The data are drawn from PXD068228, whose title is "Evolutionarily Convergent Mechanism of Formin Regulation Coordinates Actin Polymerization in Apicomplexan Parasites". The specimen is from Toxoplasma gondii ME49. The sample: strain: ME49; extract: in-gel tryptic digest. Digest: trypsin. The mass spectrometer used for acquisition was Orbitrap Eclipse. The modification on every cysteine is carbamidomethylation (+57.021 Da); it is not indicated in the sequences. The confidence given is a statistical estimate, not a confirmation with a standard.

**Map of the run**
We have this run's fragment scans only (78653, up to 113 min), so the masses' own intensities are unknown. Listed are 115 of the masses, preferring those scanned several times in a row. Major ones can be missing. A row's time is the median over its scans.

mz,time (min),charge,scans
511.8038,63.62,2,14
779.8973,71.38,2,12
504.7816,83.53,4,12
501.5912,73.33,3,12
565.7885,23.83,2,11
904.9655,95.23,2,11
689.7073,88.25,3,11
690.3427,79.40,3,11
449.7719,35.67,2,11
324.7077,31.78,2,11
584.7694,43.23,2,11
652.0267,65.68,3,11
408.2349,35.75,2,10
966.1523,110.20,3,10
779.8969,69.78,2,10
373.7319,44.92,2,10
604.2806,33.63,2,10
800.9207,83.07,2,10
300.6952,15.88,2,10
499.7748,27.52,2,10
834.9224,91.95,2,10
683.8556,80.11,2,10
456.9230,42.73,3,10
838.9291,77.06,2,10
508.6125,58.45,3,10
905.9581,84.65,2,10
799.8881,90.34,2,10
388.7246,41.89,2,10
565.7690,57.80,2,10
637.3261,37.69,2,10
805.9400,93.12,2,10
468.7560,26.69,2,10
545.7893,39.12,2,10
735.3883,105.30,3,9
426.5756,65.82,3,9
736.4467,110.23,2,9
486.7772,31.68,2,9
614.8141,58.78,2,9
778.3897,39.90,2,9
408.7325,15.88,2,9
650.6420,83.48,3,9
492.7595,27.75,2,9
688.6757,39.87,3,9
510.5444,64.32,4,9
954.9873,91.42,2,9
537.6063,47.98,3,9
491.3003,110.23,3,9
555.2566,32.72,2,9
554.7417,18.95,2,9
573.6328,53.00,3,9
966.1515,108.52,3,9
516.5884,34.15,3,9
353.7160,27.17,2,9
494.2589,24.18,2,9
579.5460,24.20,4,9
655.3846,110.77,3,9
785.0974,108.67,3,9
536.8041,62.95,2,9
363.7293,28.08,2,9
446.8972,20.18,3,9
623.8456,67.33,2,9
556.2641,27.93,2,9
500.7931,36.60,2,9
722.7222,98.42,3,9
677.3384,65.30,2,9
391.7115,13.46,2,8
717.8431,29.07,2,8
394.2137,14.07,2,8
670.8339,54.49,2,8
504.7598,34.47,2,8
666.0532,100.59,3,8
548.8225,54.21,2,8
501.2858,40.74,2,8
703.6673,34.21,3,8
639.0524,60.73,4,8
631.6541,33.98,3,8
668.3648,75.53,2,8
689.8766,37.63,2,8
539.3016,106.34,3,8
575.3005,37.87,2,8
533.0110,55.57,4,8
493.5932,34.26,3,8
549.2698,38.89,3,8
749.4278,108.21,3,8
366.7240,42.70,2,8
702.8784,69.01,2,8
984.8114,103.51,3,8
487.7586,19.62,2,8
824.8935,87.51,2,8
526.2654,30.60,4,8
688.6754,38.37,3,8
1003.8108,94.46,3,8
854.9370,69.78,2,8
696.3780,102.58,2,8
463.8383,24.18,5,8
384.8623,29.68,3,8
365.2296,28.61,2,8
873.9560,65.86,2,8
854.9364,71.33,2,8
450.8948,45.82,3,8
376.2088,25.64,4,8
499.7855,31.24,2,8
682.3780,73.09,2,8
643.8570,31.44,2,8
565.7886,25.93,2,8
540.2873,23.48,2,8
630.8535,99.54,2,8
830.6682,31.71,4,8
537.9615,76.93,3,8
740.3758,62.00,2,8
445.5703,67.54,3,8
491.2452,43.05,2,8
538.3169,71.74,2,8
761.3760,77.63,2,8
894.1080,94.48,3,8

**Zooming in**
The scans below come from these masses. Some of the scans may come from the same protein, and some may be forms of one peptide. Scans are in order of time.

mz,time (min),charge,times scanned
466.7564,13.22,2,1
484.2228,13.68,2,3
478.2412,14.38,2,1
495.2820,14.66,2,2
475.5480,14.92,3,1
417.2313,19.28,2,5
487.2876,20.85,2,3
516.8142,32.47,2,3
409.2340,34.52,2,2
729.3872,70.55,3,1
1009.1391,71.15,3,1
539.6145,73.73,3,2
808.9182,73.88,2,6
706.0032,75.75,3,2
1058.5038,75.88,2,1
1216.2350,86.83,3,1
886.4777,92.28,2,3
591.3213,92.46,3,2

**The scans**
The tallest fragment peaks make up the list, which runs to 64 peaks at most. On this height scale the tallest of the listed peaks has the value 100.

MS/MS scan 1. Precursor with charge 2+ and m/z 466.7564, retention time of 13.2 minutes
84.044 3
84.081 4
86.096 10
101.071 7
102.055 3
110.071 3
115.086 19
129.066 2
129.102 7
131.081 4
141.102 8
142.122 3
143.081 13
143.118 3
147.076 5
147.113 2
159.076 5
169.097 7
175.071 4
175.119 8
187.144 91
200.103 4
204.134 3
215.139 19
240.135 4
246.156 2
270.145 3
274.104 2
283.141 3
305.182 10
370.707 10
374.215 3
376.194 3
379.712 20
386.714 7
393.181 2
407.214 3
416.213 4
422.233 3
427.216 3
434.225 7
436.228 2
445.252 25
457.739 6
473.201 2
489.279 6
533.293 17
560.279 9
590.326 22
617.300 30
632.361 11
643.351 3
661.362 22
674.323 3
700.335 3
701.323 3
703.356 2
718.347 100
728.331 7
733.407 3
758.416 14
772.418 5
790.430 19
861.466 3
Assignment: AAGTVVETGK
Chance of being right: 99%
Not ruled out: nothing close
Protein: Transcription elongation factor SPT6 (SPT6, S8ESH5)
Fragment ions: 790.430 = y8; 115.086 = a2; 533.293 = y5; 143.081 = b2; 632.361 = y6; 305.182 = y3; 129.102 = y1-H2O; 434.225 = y4; 386.714 = y8-H2O++; 772.418 = y8-H2O; 200.103 = b3; 84.081 = immonium K-NH3; 416.213 = y4-H2O; 733.407 = y7; 204.134 = y2; 84.044 = immonium E-H2O; 283.141 = b4-H2O; 861.466 = y9; 422.233 = y9-H2O++; 102.055 = immonium E; 147.113 = y1
Looks chimeric with: TLTGDAQAR/2 at m/z 466.74, with 175.119 = y1; 215.139 = b2; 246.156 = y2; 374.215 = y3; 445.252 = y4; 560.279 = y5; 617.300 = y6; 718.347 = y7

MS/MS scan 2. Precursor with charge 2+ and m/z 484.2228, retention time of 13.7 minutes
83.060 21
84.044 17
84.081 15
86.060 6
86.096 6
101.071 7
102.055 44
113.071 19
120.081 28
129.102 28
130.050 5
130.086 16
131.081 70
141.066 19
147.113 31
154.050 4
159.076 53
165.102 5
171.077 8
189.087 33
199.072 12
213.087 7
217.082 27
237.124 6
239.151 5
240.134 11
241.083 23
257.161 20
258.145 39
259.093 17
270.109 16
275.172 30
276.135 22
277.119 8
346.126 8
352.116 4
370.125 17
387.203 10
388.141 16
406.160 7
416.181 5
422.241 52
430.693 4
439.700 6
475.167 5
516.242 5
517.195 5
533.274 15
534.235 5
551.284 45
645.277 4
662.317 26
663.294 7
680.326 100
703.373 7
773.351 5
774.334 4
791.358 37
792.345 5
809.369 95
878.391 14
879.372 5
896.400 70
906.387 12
Assignment: ASEEEFQK
Chance of being right: 99%
Not ruled out: nothing close
Protein: RNA recognition motif-containing protein (TGME49_236540, S8EZK4)
Fragment ions: 680.326 = y5; 809.369 = y6; 131.081 = a2; 896.400 = y7; 159.076 = b2; 422.241 = y3; 551.284 = y4; 102.055 = immonium E; 258.145 = y2-NH3; 791.358 = y6-H2O; 189.087 = int SE-CO; 147.113 = y1; 275.172 = y2; 120.081 = immonium F; 129.102 = y1-H2O; 217.082 = int SE; 662.317 = y5-H2O; 241.083 = int EE-H2O; 276.135 = int FQ; 257.161 = y2-H2O; 141.066 = b2-H2O; 84.044 = immonium E-H2O; 259.093 = int EE; 130.086 = y1-NH3; 270.109 = b3-H2O; 533.274 = y4-H2O; 84.081 = immonium K-NH3; 878.391 = y7-H2O; 199.072 = int SE-H2O; 346.126 = int SEE; 277.119 = int EF; 101.071 = immonium Q; 663.294 = y5-NH3; 406.160 = int EEF; 439.700 = y7-H2O++; 792.345 = y6-NH3; 475.167 = int SEEE; 879.372 = y7-NH3

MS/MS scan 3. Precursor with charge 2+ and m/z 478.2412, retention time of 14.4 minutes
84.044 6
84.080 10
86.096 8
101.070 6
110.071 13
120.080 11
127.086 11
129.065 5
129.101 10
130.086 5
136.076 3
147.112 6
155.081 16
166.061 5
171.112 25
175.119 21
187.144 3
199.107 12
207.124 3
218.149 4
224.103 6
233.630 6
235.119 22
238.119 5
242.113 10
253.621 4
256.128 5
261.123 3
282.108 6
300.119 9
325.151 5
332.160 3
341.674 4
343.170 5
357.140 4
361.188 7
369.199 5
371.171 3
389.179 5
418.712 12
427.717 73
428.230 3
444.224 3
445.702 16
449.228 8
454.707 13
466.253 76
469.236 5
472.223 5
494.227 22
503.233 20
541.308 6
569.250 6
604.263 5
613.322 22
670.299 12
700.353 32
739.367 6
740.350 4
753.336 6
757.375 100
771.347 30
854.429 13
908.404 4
Assignment: TPGSFPGHR
Chance of being right: 99%
Not ruled out: nothing close
Protein: Transcription elongation factor SPT6 (SPT6, S8ESH5)
Fragment ions: 757.375 = y7; 466.253 = y4; 427.717 = y8++; 700.353 = y6; 171.112 = a2; 613.322 = y5; 175.119 = y1; 155.081 = int PG; 854.429 = y8; 110.071 = immonium H; 199.107 = b2; 418.712 = y8-H2O++; 127.086 = int PG-CO; 120.080 = immonium F; 242.113 = int PGS; 449.228 = y4-NH3; 233.630 = y4++; 224.103 = int PGS-H2O; 739.367 = y7-H2O; 469.236 = parent-H2O++; 369.199 = y3; 389.179 = int PGSF; 238.119 = b3-H2O; 325.151 = b4-H2O; 256.128 = b3; 472.223 = b5-H2O; 341.674 = y6-H2O++; 740.350 = y7-NH3; 332.160 = int SFP

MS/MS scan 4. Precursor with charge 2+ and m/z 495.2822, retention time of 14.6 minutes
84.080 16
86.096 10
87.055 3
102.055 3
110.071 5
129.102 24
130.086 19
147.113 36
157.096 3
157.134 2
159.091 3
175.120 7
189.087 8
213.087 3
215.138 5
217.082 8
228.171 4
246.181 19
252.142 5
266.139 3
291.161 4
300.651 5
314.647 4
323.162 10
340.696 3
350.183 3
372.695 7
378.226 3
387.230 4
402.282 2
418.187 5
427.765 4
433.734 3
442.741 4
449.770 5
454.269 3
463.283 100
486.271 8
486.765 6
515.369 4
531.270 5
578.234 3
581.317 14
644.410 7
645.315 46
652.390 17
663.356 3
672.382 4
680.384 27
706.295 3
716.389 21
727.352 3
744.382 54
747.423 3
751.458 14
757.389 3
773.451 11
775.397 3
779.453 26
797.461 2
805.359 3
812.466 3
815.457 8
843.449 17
Assignment: RM(ox)NLNVVK
Chance of being right: 99%
Not ruled out: nothing close
Protein: RNA recognition motif-containing protein (TGME49_236540, S8EZK4)
Fragment ions: 463.283 = parent-CH4SO++; 744.382 = b6; 645.315 = b5; 147.113 = y1; 680.384 = b6-CH4SO; 779.453 = b7-CH4SO; 129.102 = y1-H2O; 716.389 = a6; 246.181 = y2; 130.086 = y1-NH3; 843.449 = b7; 84.080 = immonium K-NH3; 581.317 = b5-CH4SO; 323.162 = b5++; 86.096 = immonium L/I; 815.457 = a7; 372.695 = b6++; 486.765 = parent-NH3++; 418.187 = b3; 531.270 = b4; 314.647 = b5-NH3++; 228.171 = y2-H2O; 266.139 = b4++; 727.352 = b6-NH3; 87.055 = immonium N

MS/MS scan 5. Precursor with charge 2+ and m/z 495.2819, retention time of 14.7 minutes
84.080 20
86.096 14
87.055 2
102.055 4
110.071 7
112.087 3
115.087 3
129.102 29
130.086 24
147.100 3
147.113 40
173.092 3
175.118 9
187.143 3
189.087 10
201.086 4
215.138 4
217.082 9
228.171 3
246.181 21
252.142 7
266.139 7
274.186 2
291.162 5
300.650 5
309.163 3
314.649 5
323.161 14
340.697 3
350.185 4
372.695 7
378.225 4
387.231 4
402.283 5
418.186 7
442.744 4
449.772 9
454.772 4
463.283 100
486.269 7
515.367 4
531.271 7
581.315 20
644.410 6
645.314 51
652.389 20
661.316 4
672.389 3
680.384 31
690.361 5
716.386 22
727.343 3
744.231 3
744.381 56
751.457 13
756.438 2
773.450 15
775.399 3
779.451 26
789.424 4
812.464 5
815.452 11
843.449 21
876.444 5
Same precursor as scan 4 and at about the same time. Recurring here: that scan's b4++, b5, b5++, b6, b6++, b7, y1 and y2.
Assignment: RM(ox)NLNVVK
Chance of being right: 99%
Not ruled out: nothing close
Protein: RNA recognition motif-containing protein (TGME49_236540, S8EZK4)
Fragment ions: 463.283 = parent-CH4SO++; 744.381 = b6; 645.314 = b5; 147.113 = y1; 680.384 = b6-CH4SO; 129.102 = y1-H2O; 779.451 = b7-CH4SO; 130.086 = y1-NH3; 716.386 = a6; 843.449 = b7; 246.181 = y2; 581.315 = b5-CH4SO; 84.080 = immonium K-NH3; 86.096 = immonium L/I; 323.161 = b5++; 815.452 = a7; 266.139 = b4++; 531.271 = b4; 372.695 = b6++; 418.186 = b3; 314.649 = b5-NH3++; 228.171 = y2-H2O; 112.087 = immonium R-NH3; 87.055 = immonium N

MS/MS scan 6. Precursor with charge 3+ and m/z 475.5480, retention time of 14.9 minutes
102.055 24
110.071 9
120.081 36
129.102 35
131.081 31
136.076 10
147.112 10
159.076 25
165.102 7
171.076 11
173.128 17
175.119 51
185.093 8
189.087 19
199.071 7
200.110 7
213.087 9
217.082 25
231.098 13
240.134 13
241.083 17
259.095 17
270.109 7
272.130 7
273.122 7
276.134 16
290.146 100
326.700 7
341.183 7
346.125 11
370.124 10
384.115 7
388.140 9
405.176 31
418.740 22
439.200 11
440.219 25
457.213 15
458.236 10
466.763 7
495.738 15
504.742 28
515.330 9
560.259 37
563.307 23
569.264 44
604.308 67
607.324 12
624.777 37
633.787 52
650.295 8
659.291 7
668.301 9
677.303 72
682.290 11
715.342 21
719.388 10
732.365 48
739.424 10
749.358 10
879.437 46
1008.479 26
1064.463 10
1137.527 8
Against scan 2, the neutral mass is about 457.19 Da heavier. The peaks in common include that scan's b2. Moved by the same mass: scan 2's y1 to 604.308 (y5 here), y2 to 732.365 (y6 here), y3 to 879.437 (y7 here), y4 to 1008.479 (y8 here), y5 to 1137.527 (y9 here).
Assignment: ASEEEFQKADDR
Chance of being right: 99%
Not ruled out: nothing close
Protein: RNA recognition motif-containing protein (TGME49_236540, S8EZK4)
Fragment ions: 290.146 = y2; 677.303 = y11++; 604.308 = y5; 633.787 = y10++; 175.119 = y1; 732.365 = y6; 879.437 = y7; 569.264 = y9++; 624.777 = y10-H2O++; 560.259 = y9-H2O++; 120.081 = immonium F; 131.081 = a2; 405.176 = y3; 504.742 = y8++; 1008.479 = y8; 159.076 = b2; 217.082 = int SE; 440.219 = y7++; 102.055 = immonium E; 715.342 = y6-NH3; 189.087 = int SE-CO; 241.083 = int EE-H2O; 259.095 = int EE; 276.134 = int FQ; 495.738 = y8-H2O++; 231.098 = int EE-CO; 346.125 = int SEE; 370.124 = int EEE-H2O; 668.301 = y11-H2O++; 388.140 = int EEE; 1137.527 = y9; 273.122 = y2-NH3; 199.071 = int SE-H2O; 270.109 = b3-H2O

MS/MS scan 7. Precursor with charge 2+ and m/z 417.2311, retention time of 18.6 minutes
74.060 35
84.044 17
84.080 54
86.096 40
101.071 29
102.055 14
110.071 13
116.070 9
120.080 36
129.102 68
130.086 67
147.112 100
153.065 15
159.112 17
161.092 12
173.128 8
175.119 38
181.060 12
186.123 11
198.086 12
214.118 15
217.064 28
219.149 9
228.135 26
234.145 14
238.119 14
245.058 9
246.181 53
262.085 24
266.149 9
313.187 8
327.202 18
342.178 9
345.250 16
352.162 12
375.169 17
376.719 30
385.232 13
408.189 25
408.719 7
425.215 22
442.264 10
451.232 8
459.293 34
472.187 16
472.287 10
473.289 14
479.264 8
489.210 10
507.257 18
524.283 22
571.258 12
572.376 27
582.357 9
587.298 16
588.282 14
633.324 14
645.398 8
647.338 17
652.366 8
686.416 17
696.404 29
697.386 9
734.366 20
Relative to scan 5, the neutral mass is about 156.10 Da lighter. The peaks in common include scan 5's y1 and y2. Shifted by that mass: scan 5's b3 to 262.085 (b2 here), b4 to 375.169 (b3 here), b5 to 489.210 (b4 here), b6 to 588.282 (b5 here).
Assignment: M(ox)NLNVVK
Chance of being right: 99%
Not ruled out: nothing close
Protein: RNA recognition motif-containing protein (TGME49_236540, S8EZK4)
Fragment ions: 147.112 = y1; 129.102 = y1-H2O; 130.086 = y1-NH3; 84.080 = immonium K-NH3; 246.181 = y2; 86.096 = immonium L/I; 459.293 = y4; 572.376 = y5; 262.085 = b2; 425.215 = b4-CH4SO; 524.283 = b5-CH4SO; 327.202 = int LNV; 375.169 = b3; 686.416 = y6; 345.250 = y3; 472.187 = b4-NH3; 588.282 = b5; 385.232 = parent-CH4SO++; 571.258 = b5-NH3; 198.086 = b2-CH4SO; 442.264 = y4-NH3; 489.210 = b4; 245.058 = b2-NH3; 342.178 = int NLN; 313.187 = int NVV; 408.719 = parent-NH3++

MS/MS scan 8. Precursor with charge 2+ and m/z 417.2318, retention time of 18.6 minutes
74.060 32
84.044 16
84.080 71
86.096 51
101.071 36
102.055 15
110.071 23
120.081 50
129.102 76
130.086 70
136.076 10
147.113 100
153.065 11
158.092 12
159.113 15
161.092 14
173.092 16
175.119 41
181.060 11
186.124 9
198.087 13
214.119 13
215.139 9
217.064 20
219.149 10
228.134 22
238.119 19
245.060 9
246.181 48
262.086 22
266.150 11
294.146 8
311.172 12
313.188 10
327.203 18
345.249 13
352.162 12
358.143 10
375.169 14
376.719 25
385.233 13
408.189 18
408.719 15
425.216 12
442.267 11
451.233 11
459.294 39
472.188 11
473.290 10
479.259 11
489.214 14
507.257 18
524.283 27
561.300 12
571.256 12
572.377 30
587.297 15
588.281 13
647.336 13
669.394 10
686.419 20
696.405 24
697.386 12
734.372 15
Same precursor as scan 7 and at about the same time. The peaks in common include that scan's b4, b5, y1, y2, y3, y4, y5 and y6.
Assignment: M(ox)NLNVVK
Chance of being right: 99%
Not ruled out: nothing close
Protein: RNA recognition motif-containing protein (TGME49_236540, S8EZK4)
Fragment ions: 147.113 = y1; 129.102 = y1-H2O; 84.080 = immonium K-NH3; 130.086 = y1-NH3; 86.096 = immonium L/I; 246.181 = y2; 459.294 = y4; 572.377 = y5; 524.283 = b5-CH4SO; 262.086 = b2; 686.419 = y6; 327.203 = int LNV; 408.719 = parent-NH3++; 375.169 = b3; 489.214 = b4; 345.249 = y3; 198.087 = b2-CH4SO; 385.233 = parent-CH4SO++; 588.281 = b5; 571.256 = b5-NH3; 425.216 = b4-CH4SO; 311.172 = b3-CH4SO; 442.267 = y4-NH3; 472.188 = b4-NH3; 669.394 = y6-NH3; 313.188 = int NVV; 358.143 = b3-NH3; 245.060 = b2-NH3

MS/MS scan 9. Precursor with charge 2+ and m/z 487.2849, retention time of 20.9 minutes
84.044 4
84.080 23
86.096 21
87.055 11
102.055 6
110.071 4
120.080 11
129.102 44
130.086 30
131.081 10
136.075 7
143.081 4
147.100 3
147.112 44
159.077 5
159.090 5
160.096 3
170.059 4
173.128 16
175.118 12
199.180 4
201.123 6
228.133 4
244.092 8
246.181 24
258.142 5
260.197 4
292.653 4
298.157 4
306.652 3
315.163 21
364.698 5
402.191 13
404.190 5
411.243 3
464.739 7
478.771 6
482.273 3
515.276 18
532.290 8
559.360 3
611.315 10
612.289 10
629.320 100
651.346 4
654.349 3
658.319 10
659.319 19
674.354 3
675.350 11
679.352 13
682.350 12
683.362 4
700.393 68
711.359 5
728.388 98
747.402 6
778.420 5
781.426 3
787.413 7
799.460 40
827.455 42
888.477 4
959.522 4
Compared with scan 5, the neutral mass is about 15.99 Da lighter. The peaks in common include scan 5's y1 and y2. Moved by the same mass, divided by the ion's charge: that scan's b3 to 402.191, b4 to 515.276, b4++ to 258.142, b5 to 629.320, b5++ to 315.163.
Assignment: RMNLNVVK
Chance of being right: 95%
Not ruled out: nothing close
Protein: RNA recognition motif-containing protein (TGME49_236540, S8EZK4)
Fragment ions: 629.320 = b5; 728.388 = b6; 700.393 = a6; 147.112 = y1; 129.102 = y1-H2O; 827.455 = b7; 799.460 = a7; 130.086 = y1-NH3; 246.181 = y2; 84.080 = immonium K-NH3; 86.096 = immonium L/I; 315.163 = b5++; 515.276 = b4; 402.191 = b3; 87.055 = immonium N; 611.315 = b5-H2O; 612.289 = b5-NH3; 478.771 = parent-NH3++; 711.359 = b6-NH3; 258.142 = b4++; 364.698 = b6++; 228.133 = int NL; 306.652 = b5-NH3++

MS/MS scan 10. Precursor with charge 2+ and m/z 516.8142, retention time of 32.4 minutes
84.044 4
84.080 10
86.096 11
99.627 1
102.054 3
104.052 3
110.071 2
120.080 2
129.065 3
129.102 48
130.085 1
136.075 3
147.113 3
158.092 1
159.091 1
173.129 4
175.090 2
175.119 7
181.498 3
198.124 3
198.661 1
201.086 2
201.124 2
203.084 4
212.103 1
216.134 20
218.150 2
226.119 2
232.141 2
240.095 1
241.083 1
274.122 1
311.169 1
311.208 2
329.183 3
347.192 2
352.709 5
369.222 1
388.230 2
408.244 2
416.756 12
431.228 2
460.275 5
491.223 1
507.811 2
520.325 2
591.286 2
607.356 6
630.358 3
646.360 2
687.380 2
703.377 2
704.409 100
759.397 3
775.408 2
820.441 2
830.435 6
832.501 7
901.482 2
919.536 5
Assignment: LSKPSFVVR
Chance of being right: 99%
Not ruled out: nothing close
Protein: RNA recognition motif-containing protein (TGME49_236540, S8EZK4)
Fragment ions: 704.409 = y6; 216.134 = int SK; 416.756 = y7++; 86.096 = immonium L/I; 84.080 = immonium K-NH3; 832.501 = y7; 175.119 = y1; 607.356 = y5; 919.536 = y8; 352.709 = y6++; 460.275 = y8++; 173.129 = a2; 198.124 = int SK-H2O; 687.380 = y6-NH3; 408.244 = y7-NH3++; 507.811 = parent-H2O++; 431.228 = int PSFV; 201.124 = b2; 520.325 = y4; 120.080 = immonium F; 311.208 = b3-H2O; 158.092 = y1-NH3

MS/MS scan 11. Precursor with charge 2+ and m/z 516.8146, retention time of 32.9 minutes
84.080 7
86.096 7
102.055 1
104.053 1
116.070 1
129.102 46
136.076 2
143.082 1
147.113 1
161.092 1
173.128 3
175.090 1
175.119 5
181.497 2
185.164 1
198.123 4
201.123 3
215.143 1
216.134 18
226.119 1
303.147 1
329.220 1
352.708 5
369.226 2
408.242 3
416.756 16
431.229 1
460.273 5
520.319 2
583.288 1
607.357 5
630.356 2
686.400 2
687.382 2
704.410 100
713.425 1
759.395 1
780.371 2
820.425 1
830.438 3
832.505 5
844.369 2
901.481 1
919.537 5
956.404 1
The same precursor as scan 10 and at about the same time. Shared peaks include that scan's y4, y5, y6, y6++, y7, y7++, y8 and y8++.
Assignment: LSKPSFVVR
Chance of being right: 99%
Not ruled out: nothing close
Protein: RNA recognition motif-containing protein (TGME49_236540, S8EZK4)
Fragment ions: 704.410 = y6; 216.134 = int SK; 416.756 = y7++; 84.080 = immonium K-NH3; 86.096 = immonium L/I; 919.537 = y8; 352.708 = y6++; 460.273 = y8++; 607.357 = y5; 832.505 = y7; 175.119 = y1; 198.123 = int SK-H2O; 173.128 = a2; 408.242 = y7-NH3++; 201.123 = b2; 687.382 = y6-NH3; 686.400 = y6-H2O; 520.319 = y4; 431.229 = int PSFV; 329.220 = b3

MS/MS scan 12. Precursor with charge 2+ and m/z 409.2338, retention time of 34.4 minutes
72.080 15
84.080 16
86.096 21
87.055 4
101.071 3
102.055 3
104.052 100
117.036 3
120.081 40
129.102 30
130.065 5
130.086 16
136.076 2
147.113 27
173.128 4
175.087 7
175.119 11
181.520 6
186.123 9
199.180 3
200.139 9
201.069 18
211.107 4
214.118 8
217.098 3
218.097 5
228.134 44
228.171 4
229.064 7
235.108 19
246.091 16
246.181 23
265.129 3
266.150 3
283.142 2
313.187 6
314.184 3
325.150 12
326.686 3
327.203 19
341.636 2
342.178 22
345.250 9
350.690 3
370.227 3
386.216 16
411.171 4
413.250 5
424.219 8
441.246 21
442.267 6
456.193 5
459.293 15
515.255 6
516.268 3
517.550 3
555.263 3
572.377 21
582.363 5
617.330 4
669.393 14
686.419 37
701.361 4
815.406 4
Compared with scan 7, the neutral mass is about 15.99 Da lighter. Shared peaks include scan 7's y1, y2, y3, y4, y5 and y6. Shifted by that mass: that scan's b2 to 246.091.
Assignment: MNLNVVK
Chance of being right: 99%
Not ruled out: nothing close
Protein: RNA recognition motif-containing protein (TGME49_236540, S8EZK4)
Fragment ions: 104.052 = immonium M; 228.134 = int NL; 686.419 = y6; 129.102 = y1-H2O; 147.113 = y1; 246.181 = y2; 342.178 = int NLN; 86.096 = immonium L/I; 572.377 = y5; 441.246 = int NLNV; 327.203 = int LNV; 246.091 = b2; 84.080 = immonium K-NH3; 130.086 = y1-NH3; 72.080 = immonium V; 459.293 = y4; 669.393 = y6-NH3; 186.123 = int NV-CO; 345.250 = y3; 200.139 = int NL-CO; 214.118 = int NV; 229.064 = b2-NH3; 313.187 = int NVV; 442.267 = y4-NH3; 218.097 = a2; 456.193 = b4-NH3; 228.171 = y2-H2O; 87.055 = immonium N; 555.263 = b5-NH3

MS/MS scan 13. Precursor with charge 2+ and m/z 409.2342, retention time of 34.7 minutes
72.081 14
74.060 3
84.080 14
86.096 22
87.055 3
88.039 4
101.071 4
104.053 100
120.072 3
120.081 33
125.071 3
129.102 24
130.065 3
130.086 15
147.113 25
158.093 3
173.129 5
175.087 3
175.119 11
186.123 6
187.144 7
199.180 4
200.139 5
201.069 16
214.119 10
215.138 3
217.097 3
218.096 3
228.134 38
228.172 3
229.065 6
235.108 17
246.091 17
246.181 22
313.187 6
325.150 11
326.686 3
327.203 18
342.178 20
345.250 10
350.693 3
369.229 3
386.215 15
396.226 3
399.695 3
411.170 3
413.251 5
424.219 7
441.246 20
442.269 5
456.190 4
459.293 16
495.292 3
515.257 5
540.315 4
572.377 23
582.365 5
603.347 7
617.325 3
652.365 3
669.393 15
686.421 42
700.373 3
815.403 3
The same precursor as scan 12 and at about the same time. Recurring here: that scan's b2, y1, y2, y3, y4, y5 and y6.
Assignment: MNLNVVK
Chance of being right: 99%
Not ruled out: nothing close
Protein: RNA recognition motif-containing protein (TGME49_236540, S8EZK4)
Fragment ions: 104.053 = immonium M; 686.421 = y6; 228.134 = int NL; 147.113 = y1; 129.102 = y1-H2O; 572.377 = y5; 246.181 = y2; 86.096 = immonium L/I; 441.246 = int NLNV; 342.178 = int NLN; 327.203 = int LNV; 246.091 = b2; 459.293 = y4; 130.086 = y1-NH3; 669.393 = y6-NH3; 84.080 = immonium K-NH3; 72.081 = immonium V; 345.250 = y3; 214.119 = int NV; 229.065 = b2-NH3; 313.187 = int NVV; 186.123 = int NV-CO; 200.139 = int NL-CO; 442.269 = y4-NH3; 456.190 = b4-NH3; 218.096 = a2; 87.055 = immonium N; 228.172 = y2-H2O

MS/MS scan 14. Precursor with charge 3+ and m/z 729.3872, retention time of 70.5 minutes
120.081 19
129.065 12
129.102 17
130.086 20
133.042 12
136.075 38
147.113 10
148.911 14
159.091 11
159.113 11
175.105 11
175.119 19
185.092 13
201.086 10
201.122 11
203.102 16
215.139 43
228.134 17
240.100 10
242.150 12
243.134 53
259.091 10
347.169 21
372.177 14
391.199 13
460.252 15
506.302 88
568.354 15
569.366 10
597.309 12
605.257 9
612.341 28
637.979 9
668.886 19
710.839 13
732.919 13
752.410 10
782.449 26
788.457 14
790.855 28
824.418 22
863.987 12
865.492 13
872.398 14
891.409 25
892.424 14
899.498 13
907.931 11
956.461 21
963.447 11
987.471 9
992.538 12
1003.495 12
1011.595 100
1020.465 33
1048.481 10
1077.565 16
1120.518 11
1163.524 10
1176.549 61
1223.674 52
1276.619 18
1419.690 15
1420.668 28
Assignment: TTGEAYVQLPDPGLREQAIK
Chance of being right: 90%
Not ruled out: nothing close
Protein: RNA recognition motif-containing protein (TGME49_236540, S8EZK4)
Fragment ions: 1011.595 = y9; 506.302 = y9++; 1223.674 = y11; 136.075 = immonium Y; 612.341 = y11++; 782.449 = y14++; 130.086 = y1-NH3; 668.886 = y12++; 129.102 = y1-H2O; 203.102 = b2; 732.919 = y13++; 185.092 = b2-H2O; 899.498 = y16++; 391.199 = int YVQ; 992.538 = y18++; 863.987 = y15++; 175.105 = a2; 147.113 = y1; 605.257 = b6-H2O
Looks chimeric with: LEEAYCGSVGVEYMHIGDR/3 at m/z 728.99, with 175.119 = y1; 243.134 = b2; 347.169 = y3; 372.177 = b3; 460.252 = y4; 597.309 = y5; 1020.465 = y8; 1176.549 = y10

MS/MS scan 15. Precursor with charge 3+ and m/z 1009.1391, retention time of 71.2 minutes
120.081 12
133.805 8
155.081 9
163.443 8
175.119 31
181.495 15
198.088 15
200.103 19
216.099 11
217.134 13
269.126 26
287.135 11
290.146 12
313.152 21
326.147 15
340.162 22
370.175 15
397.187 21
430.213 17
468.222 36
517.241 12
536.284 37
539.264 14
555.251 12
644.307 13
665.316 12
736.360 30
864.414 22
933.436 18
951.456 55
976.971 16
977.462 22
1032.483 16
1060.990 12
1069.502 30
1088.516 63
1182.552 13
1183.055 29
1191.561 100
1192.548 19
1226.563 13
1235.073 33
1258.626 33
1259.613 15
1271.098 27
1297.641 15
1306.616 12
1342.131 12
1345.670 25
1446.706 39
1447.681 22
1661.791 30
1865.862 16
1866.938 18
Assignment: GAAGSAAASPFGQSGFSQTSGLHSQAEFVDR
Chance of being right: 98%
Not ruled out: nothing close
Protein: Transcription elongation factor SPT6 (SPT6, S8ESH5)
Fragment ions: 1191.561 = y22++; 1088.516 = y9; 951.456 = y8; 1446.706 = y13; 536.284 = y4; 468.222 = b7-H2O; 1235.073 = y23++; 1258.626 = y11; 175.119 = y1; 1069.502 = y20++; 736.360 = y6; 1661.791 = y15; 1183.055 = y22-NH3++; 269.126 = int SQA-H2O; 1345.670 = y12; 864.414 = y7; 397.187 = b6-H2O; 200.103 = b3; 933.436 = y17++; 1032.483 = y19-NH3++; 1865.862 = y17; 976.971 = y18++; 198.088 = int QS-H2O; 326.147 = b5-H2O; 539.264 = b8-H2O; 1226.563 = y23-NH3++; 644.307 = b9; 1182.552 = y22-H2O++; 665.316 = y5; 290.146 = y2; 517.241 = int PFGQS; 120.081 = immonium F; 1060.990 = y20-NH3++; 287.135 = int SQA; 216.099 = int QS

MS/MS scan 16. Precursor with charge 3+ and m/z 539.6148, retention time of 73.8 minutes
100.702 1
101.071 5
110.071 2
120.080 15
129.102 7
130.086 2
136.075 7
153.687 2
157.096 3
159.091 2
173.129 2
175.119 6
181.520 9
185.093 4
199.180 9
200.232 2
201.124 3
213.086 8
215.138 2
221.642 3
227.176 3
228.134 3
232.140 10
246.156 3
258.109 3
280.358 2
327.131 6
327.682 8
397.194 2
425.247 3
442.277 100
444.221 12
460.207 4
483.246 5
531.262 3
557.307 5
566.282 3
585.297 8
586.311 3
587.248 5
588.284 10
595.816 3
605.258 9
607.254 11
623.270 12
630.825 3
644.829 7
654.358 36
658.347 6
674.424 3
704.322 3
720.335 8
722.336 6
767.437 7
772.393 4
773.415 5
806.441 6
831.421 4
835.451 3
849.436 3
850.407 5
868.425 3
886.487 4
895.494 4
Compared with scan 14, the neutral mass is about 569.32 Da lighter. Shifted by that mass, divided by the ion's charge: scan 14's y9 to 442.277 (y4 here), y9++ to 221.642 (y4++ here), y11 to 654.358 (y6 here), y11++ to 327.682 (y6++ here).
Assignment: TTGEAYVQLPDPGLR
Chance of being right: 99%
Not ruled out: nothing close
Protein: RNA recognition motif-containing protein (TGME49_236540, S8EZK4)
Fragment ions: 442.277 = y4; 654.358 = y6; 623.270 = b6; 605.258 = b6-H2O; 327.682 = y6++; 213.086 = int PD; 136.075 = immonium Y; 767.437 = y7; 722.336 = b7; 175.119 = y1; 101.071 = immonium Q; 850.407 = b8; 557.307 = y5; 895.494 = y8; 185.093 = b2-H2O; 460.207 = b5; 704.322 = b7-H2O; 228.134 = int VQ; 425.247 = y4-NH3; 258.109 = int GEA; 221.642 = y4++

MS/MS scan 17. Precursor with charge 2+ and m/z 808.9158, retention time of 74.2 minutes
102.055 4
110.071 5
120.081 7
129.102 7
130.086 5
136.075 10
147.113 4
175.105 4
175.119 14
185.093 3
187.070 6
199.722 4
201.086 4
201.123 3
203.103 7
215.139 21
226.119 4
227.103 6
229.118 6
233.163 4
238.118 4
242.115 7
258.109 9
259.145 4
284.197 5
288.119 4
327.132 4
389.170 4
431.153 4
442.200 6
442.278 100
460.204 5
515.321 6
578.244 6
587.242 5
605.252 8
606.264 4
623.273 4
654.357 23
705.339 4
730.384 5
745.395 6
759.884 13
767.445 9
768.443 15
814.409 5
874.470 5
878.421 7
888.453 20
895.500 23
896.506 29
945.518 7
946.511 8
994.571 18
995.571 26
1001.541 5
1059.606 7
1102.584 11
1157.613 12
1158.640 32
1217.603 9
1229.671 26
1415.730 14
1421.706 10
The same neutral mass as scan 16, in a different charge state and at about the same time. Recurring here: that scan's b5, b6, y1, y4, y6, y7 and y8.
Assignment: TTGEAYVQLPDPGLR
Chance of being right: 99%
Not ruled out: nothing close
Protein: RNA recognition motif-containing protein (TGME49_236540, S8EZK4)
Fragment ions: 442.278 = y4; 895.500 = y8; 654.357 = y6; 994.571 = y9; 175.119 = y1; 136.075 = immonium Y; 767.445 = y7; 258.109 = int GEA; 605.252 = b6-H2O; 203.103 = b2; 242.115 = b3-H2O; 460.204 = b5; 623.273 = b6; 288.119 = int TGE; 389.170 = b4; 102.055 = immonium E; 185.093 = b2-H2O

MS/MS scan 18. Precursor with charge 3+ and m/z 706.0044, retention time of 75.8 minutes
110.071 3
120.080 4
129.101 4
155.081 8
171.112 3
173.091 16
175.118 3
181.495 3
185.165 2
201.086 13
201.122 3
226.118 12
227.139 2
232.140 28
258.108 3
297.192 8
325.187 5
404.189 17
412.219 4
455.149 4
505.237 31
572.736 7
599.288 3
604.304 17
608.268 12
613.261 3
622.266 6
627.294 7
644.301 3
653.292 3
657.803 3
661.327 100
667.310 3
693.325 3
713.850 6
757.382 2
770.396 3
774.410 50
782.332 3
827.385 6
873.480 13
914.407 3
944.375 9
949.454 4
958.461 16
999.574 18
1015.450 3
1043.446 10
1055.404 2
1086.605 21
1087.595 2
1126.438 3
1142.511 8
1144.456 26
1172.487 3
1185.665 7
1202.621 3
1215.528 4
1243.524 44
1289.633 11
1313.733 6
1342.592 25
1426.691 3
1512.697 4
Assignment: AEGGFDIHSDDVVLGVTGDGR
Chance of being right: 99%
Not ruled out: nothing close
Protein: RNA recognition motif-containing protein (TGME49_236540, S8EZK4)
Fragment ions: 661.327 = y7; 774.410 = y8; 1243.524 = b12; 505.237 = y5; 232.140 = y2; 1144.456 = b11; 1342.592 = b13; 404.189 = y4; 604.304 = y6; 958.461 = y19++; 173.091 = a2; 873.480 = y9; 201.086 = b2; 1289.633 = y13; 572.736 = b11++; 622.266 = b12++; 713.850 = y14++; 455.149 = int HSDD; 1512.697 = b15; 1215.528 = a12; 120.080 = immonium F; 949.454 = y19-H2O++; 914.407 = b9; 1426.691 = y14; 644.301 = y7-NH3; 175.118 = y1; 1126.438 = b11-H2O; 770.396 = y15++; 110.071 = immonium H; 258.108 = b3; 171.112 = int LG; 201.122 = int VT; 613.261 = b12-H2O++; 757.382 = y8-NH3

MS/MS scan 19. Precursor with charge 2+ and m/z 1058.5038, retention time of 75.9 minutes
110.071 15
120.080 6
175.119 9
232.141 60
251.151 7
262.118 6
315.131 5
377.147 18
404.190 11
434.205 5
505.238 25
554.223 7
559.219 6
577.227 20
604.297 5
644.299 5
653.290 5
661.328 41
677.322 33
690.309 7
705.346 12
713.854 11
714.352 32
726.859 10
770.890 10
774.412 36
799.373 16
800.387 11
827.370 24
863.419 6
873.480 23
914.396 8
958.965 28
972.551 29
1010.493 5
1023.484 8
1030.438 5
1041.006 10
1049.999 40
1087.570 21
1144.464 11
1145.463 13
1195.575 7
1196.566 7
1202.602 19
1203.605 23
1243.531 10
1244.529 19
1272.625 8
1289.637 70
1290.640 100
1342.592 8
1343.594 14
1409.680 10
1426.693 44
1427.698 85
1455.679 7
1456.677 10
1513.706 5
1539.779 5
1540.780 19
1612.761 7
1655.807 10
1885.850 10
Same neutral mass as scan 18, at another charge and at about the same time. Recurring here: scan 18's y4, y5, y7, y8, y9, y13, y14 and y14++.
Assignment: AEGGFDIHSDDVVLGVTGDGR
Chance of being right: 99%
Not ruled out: nothing close
Protein: RNA recognition motif-containing protein (TGME49_236540, S8EZK4)
Fragment ions: 1290.640 = y13 isotope; 1289.637 = y13; 232.141 = y2; 1426.693 = y14; 661.328 = y7; 1049.999 = parent-NH3++; 774.412 = y8; 972.551 = y10; 505.238 = y5; 827.370 = b8; 873.480 = y9; 1203.605 = y12 isotope; 1087.570 = y11; 577.227 = b6; 1202.602 = y12; 377.147 = int GGFD; 799.373 = a8; 110.071 = immonium H; 1145.463 = b11 isotope; 1144.464 = b11; 404.190 = y4; 713.854 = y14++; 1456.677 = b14 isotope; 1243.531 = b12; 1409.680 = y14-NH3; 175.119 = y1; 914.396 = b9; 1342.592 = b13; 690.309 = b7; 251.151 = int IH; 1455.679 = b14; 559.219 = b6-H2O; 120.080 = immonium F; 262.118 = int GGF; 1539.779 = y15; 644.299 = y7-NH3; 315.131 = b4

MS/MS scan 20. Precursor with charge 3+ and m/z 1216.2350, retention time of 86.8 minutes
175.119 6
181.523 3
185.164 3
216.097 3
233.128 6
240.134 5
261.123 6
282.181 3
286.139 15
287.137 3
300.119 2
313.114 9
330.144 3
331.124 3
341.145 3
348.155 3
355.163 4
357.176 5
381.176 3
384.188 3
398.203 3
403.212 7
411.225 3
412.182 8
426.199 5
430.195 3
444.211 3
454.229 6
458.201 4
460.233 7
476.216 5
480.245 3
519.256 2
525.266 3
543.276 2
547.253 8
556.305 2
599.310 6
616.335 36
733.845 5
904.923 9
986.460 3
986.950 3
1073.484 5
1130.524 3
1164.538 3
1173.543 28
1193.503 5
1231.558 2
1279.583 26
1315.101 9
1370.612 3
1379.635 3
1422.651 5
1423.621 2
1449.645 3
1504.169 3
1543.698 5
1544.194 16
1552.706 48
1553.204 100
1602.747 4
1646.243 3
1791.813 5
Assignment: IGDASVPYSQAPDSLSSYPASSPFSQEFDGRPMR
Chance of being right: 90%
Not ruled out: nothing close
Protein: Transcription elongation factor SPT6 (SPT6, S8ESH5)
Fragment ions: 1553.204 = y28++ isotope; 1552.706 = y28++; 616.335 = y5; 1173.543 = y21++; 1279.583 = y23++; 1544.194 = y28-NH3++; 286.139 = b3; 904.923 = y16++; 1315.101 = y24++; 412.182 = int QAPD; 547.253 = int PYSQA; 403.212 = y3; 233.128 = int PY-CO; 599.310 = y5-NH3; 261.123 = int PY; 175.119 = y1; 1073.484 = y19++; 733.845 = y12++; 1422.651 = y26++; 426.199 = b5-H2O; 476.216 = int PYSQ; 1791.813 = y16-NH3; 1543.698 = y28-H2O++; 357.176 = b4; 525.266 = b6-H2O; 348.155 = int PYS; 1449.645 = y12-NH3; 331.124 = int GDAS; 384.188 = int SQAP; 1504.169 = y27++; 216.097 = int SQ; 444.211 = b5; 1164.538 = y21-H2O++; 986.460 = y17++; 1370.612 = b14-H2O; 287.137 = int SQA; 330.144 = int PYS-H2O; 300.119 = int PDS; 543.276 = b6

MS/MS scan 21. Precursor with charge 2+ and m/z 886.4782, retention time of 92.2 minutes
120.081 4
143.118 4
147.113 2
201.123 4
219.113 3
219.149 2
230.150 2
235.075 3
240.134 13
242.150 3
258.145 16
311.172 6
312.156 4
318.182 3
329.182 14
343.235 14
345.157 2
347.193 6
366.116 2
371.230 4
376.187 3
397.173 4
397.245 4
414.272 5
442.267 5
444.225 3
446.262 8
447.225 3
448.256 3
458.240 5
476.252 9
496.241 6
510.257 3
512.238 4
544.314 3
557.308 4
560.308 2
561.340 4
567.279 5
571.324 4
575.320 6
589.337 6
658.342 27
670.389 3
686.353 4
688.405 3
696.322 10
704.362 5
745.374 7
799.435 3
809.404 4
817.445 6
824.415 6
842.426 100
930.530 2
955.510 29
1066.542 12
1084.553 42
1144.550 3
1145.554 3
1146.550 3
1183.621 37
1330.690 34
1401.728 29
Assignment: LSGIAFVELPSPDVAEK
Chance of being right: 99%
Not ruled out: nothing close
Protein: RNA recognition motif-containing protein (TGME49_236540, S8EZK4)
Fragment ions: 842.426 = y8; 1084.553 = y10; 1183.621 = y11; 1330.690 = y12; 955.510 = y9; 1401.728 = y13; 658.342 = y6; 258.145 = b3; 343.235 = a4; 329.182 = y3-H2O; 240.134 = b3-H2O; 1066.542 = y10-H2O; 446.262 = y4; 745.374 = y7; 347.193 = y3; 817.445 = b8; 824.415 = y8-H2O; 589.337 = b6; 496.241 = int PSPDV; 414.272 = a5; 442.267 = b5; 567.279 = int PSPDVA; 561.340 = a6; 120.081 = immonium F; 397.173 = int PSPD; 371.230 = b4; 312.156 = int PDV; 512.238 = int PDVAE; 201.123 = b2; 571.324 = b6-H2O; 447.225 = int AFVE; 688.405 = b7; 799.435 = b8-H2O; 242.150 = int GIA; 219.113 = int AF; 318.182 = int AFV; 376.187 = int FVE; 670.389 = b7-H2O; 230.150 = a3; 930.530 = b9; 147.113 = y1
Looks chimeric with: SM(ox)MIM(ox)TSFIADTFDK/2 at m/z 885.40, with 235.075 = b2; 366.116 = b3; 510.257 = y4; 696.322 = y6; 809.404 = y7; 1144.550 = y10

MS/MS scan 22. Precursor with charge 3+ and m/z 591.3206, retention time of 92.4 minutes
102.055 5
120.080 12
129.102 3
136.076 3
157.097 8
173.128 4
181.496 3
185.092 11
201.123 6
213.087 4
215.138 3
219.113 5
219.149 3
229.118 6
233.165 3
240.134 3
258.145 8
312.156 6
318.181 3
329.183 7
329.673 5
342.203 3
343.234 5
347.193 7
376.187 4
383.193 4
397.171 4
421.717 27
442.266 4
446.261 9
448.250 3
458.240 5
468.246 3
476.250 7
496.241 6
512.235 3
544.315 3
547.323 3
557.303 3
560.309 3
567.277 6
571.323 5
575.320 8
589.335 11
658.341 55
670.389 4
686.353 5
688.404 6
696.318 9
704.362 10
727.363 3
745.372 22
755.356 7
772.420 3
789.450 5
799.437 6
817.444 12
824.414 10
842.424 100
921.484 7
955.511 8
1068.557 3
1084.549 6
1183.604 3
The same neutral mass as scan 21, at another charge and at about the same time. Shared peaks include scan 21's b8, y3, y4, y6, y7, y8, y9 and y10.
Assignment: LSGIAFVELPSPDVAEK
Chance of being right: 99%
Not ruled out: nothing close
Protein: RNA recognition motif-containing protein (TGME49_236540, S8EZK4)
Fragment ions: 842.424 = y8; 658.341 = y6; 421.717 = y8++; 745.372 = y7; 817.444 = b8; 120.080 = immonium F; 185.092 = int PS; 589.335 = b6; 824.414 = y8-H2O; 446.261 = y4; 258.145 = b3; 955.511 = y9; 157.097 = int PS-CO; 329.183 = y3-H2O; 347.193 = y3; 567.277 = int PSPDVA; 688.404 = b7; 312.156 = int PDV; 799.437 = b8-H2O; 201.123 = b2; 229.118 = int VE; 496.241 = int PSPDV; 1084.549 = y10; 329.673 = y6++; 102.055 = immonium E; 789.450 = a8; 219.113 = int AF; 571.323 = b6-H2O; 213.087 = int PD; 376.187 = int FVE; 173.128 = a2; 670.389 = b7-H2O; 383.193 = int PDVA; 397.171 = int PSPD; 442.266 = b5; 512.235 = int PDVAE; 240.134 = b3-H2O; 342.203 = int VEL; 129.102 = y1-H2O; 318.181 = int AFV; 727.363 = y7-H2O

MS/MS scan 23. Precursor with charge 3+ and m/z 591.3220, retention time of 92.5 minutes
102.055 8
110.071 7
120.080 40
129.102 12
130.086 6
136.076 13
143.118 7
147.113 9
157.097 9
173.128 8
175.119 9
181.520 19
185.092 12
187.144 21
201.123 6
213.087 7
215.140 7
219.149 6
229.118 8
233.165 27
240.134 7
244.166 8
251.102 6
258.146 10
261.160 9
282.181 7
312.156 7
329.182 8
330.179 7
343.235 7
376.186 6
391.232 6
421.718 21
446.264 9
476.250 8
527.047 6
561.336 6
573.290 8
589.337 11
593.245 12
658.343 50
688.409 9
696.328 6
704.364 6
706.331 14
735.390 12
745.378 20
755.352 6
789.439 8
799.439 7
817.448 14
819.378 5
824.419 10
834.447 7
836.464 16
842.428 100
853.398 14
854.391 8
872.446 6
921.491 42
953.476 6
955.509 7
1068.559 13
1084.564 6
Same neutral mass as scan 21, in a different charge state and at about the same time. The peaks in common include that scan's b8, y1, y4, y6, y7, y8, y9 and y10.
Assignment: LSGIAFVELPSPDVAEK
Chance of being right: 99%
Not ruled out: nothing close
Protein: RNA recognition motif-containing protein (TGME49_236540, S8EZK4)
Fragment ions: 842.428 = y8; 658.343 = y6; 120.080 = immonium F; 421.718 = y8++; 745.378 = y7; 817.448 = b8; 129.102 = y1-H2O; 185.092 = int PS; 589.337 = b6; 824.419 = y8-H2O; 258.146 = b3; 147.113 = y1; 157.097 = int PS-CO; 446.264 = y4; 688.409 = b7; 229.118 = int VE; 173.128 = a2; 329.182 = y3-H2O; 102.055 = immonium E; 312.156 = int PDV; 240.134 = b3-H2O; 213.087 = int PD; 799.439 = b8-H2O; 955.509 = y9; 1084.564 = y10; 201.123 = b2; 376.186 = int FVE; 130.086 = y1-NH3
Looks chimeric with: FMQSPVEVFIDDESK/3 at m/z 590.95, with 593.245 = y5; 706.331 = y6; 819.378 = b7; 853.398 = y7

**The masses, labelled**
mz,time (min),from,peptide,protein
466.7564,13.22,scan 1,AAGTVVETGK,SPT6
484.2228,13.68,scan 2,ASEEEFQK,RNA recognition motif-containing protein (S8EZK4)
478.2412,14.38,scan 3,TPGSFPGHR,SPT6
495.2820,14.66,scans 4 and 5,RM(ox)NLNVVK,RNA recognition motif-containing protein (S8EZK4)
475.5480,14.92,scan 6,ASEEEFQKADDR,RNA recognition motif-containing protein (S8EZK4)
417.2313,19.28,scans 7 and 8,M(ox)NLNVVK,RNA recognition motif-containing protein (S8EZK4)
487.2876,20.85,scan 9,RMNLNVVK,RNA recognition motif-containing protein (S8EZK4)
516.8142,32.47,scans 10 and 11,LSKPSFVVR,RNA recognition motif-containing protein (S8EZK4)
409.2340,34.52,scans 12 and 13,MNLNVVK,RNA recognition motif-containing protein (S8EZK4)
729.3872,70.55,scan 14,TTGEAYVQLPDPGLREQAIK,RNA recognition motif-containing protein (S8EZK4)
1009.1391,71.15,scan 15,GAAGSAAASPFGQSGFSQTSGLHSQAEFVDR,SPT6
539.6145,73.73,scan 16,TTGEAYVQLPDPGLR,RNA recognition motif-containing protein (S8EZK4)
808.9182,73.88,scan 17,TTGEAYVQLPDPGLR,RNA recognition motif-containing protein (S8EZK4)
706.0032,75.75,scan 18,AEGGFDIHSDDVVLGVTGDGR,RNA recognition motif-containing protein (S8EZK4)
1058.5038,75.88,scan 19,AEGGFDIHSDDVVLGVTGDGR,RNA recognition motif-containing protein (S8EZK4)
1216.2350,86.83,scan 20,IGDASVPYSQAPDSLSSYPASSPFSQEFDGRPMR,SPT6
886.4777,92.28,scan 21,LSGIAFVELPSPDVAEK,RNA recognition motif-containing protein (S8EZK4)
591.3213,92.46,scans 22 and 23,LSGIAFVELPSPDVAEK,RNA recognition motif-containing protein (S8EZK4)

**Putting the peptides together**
- Scans 1, 3, 15 and 20: 4 peptides of Transcription elongation factor SPT6 (SPT6, S8ESH5). These scans cover residues 3109-3118, 3122-3164 and 3166-3196 of its 3276 residues.
- Scans 2, 4, 5, 6, 7, 8, 9, 10, 11, 12, 13, 14, 16, 17, 18, 19, 21, 22 and 23: 9 peptides of RNA recognition motif-containing protein (TGME49_236540, S8EZK4). These scans cover residues 47-55, 93-112, 129-140, 160-167 and 186-223 of its 513 residues.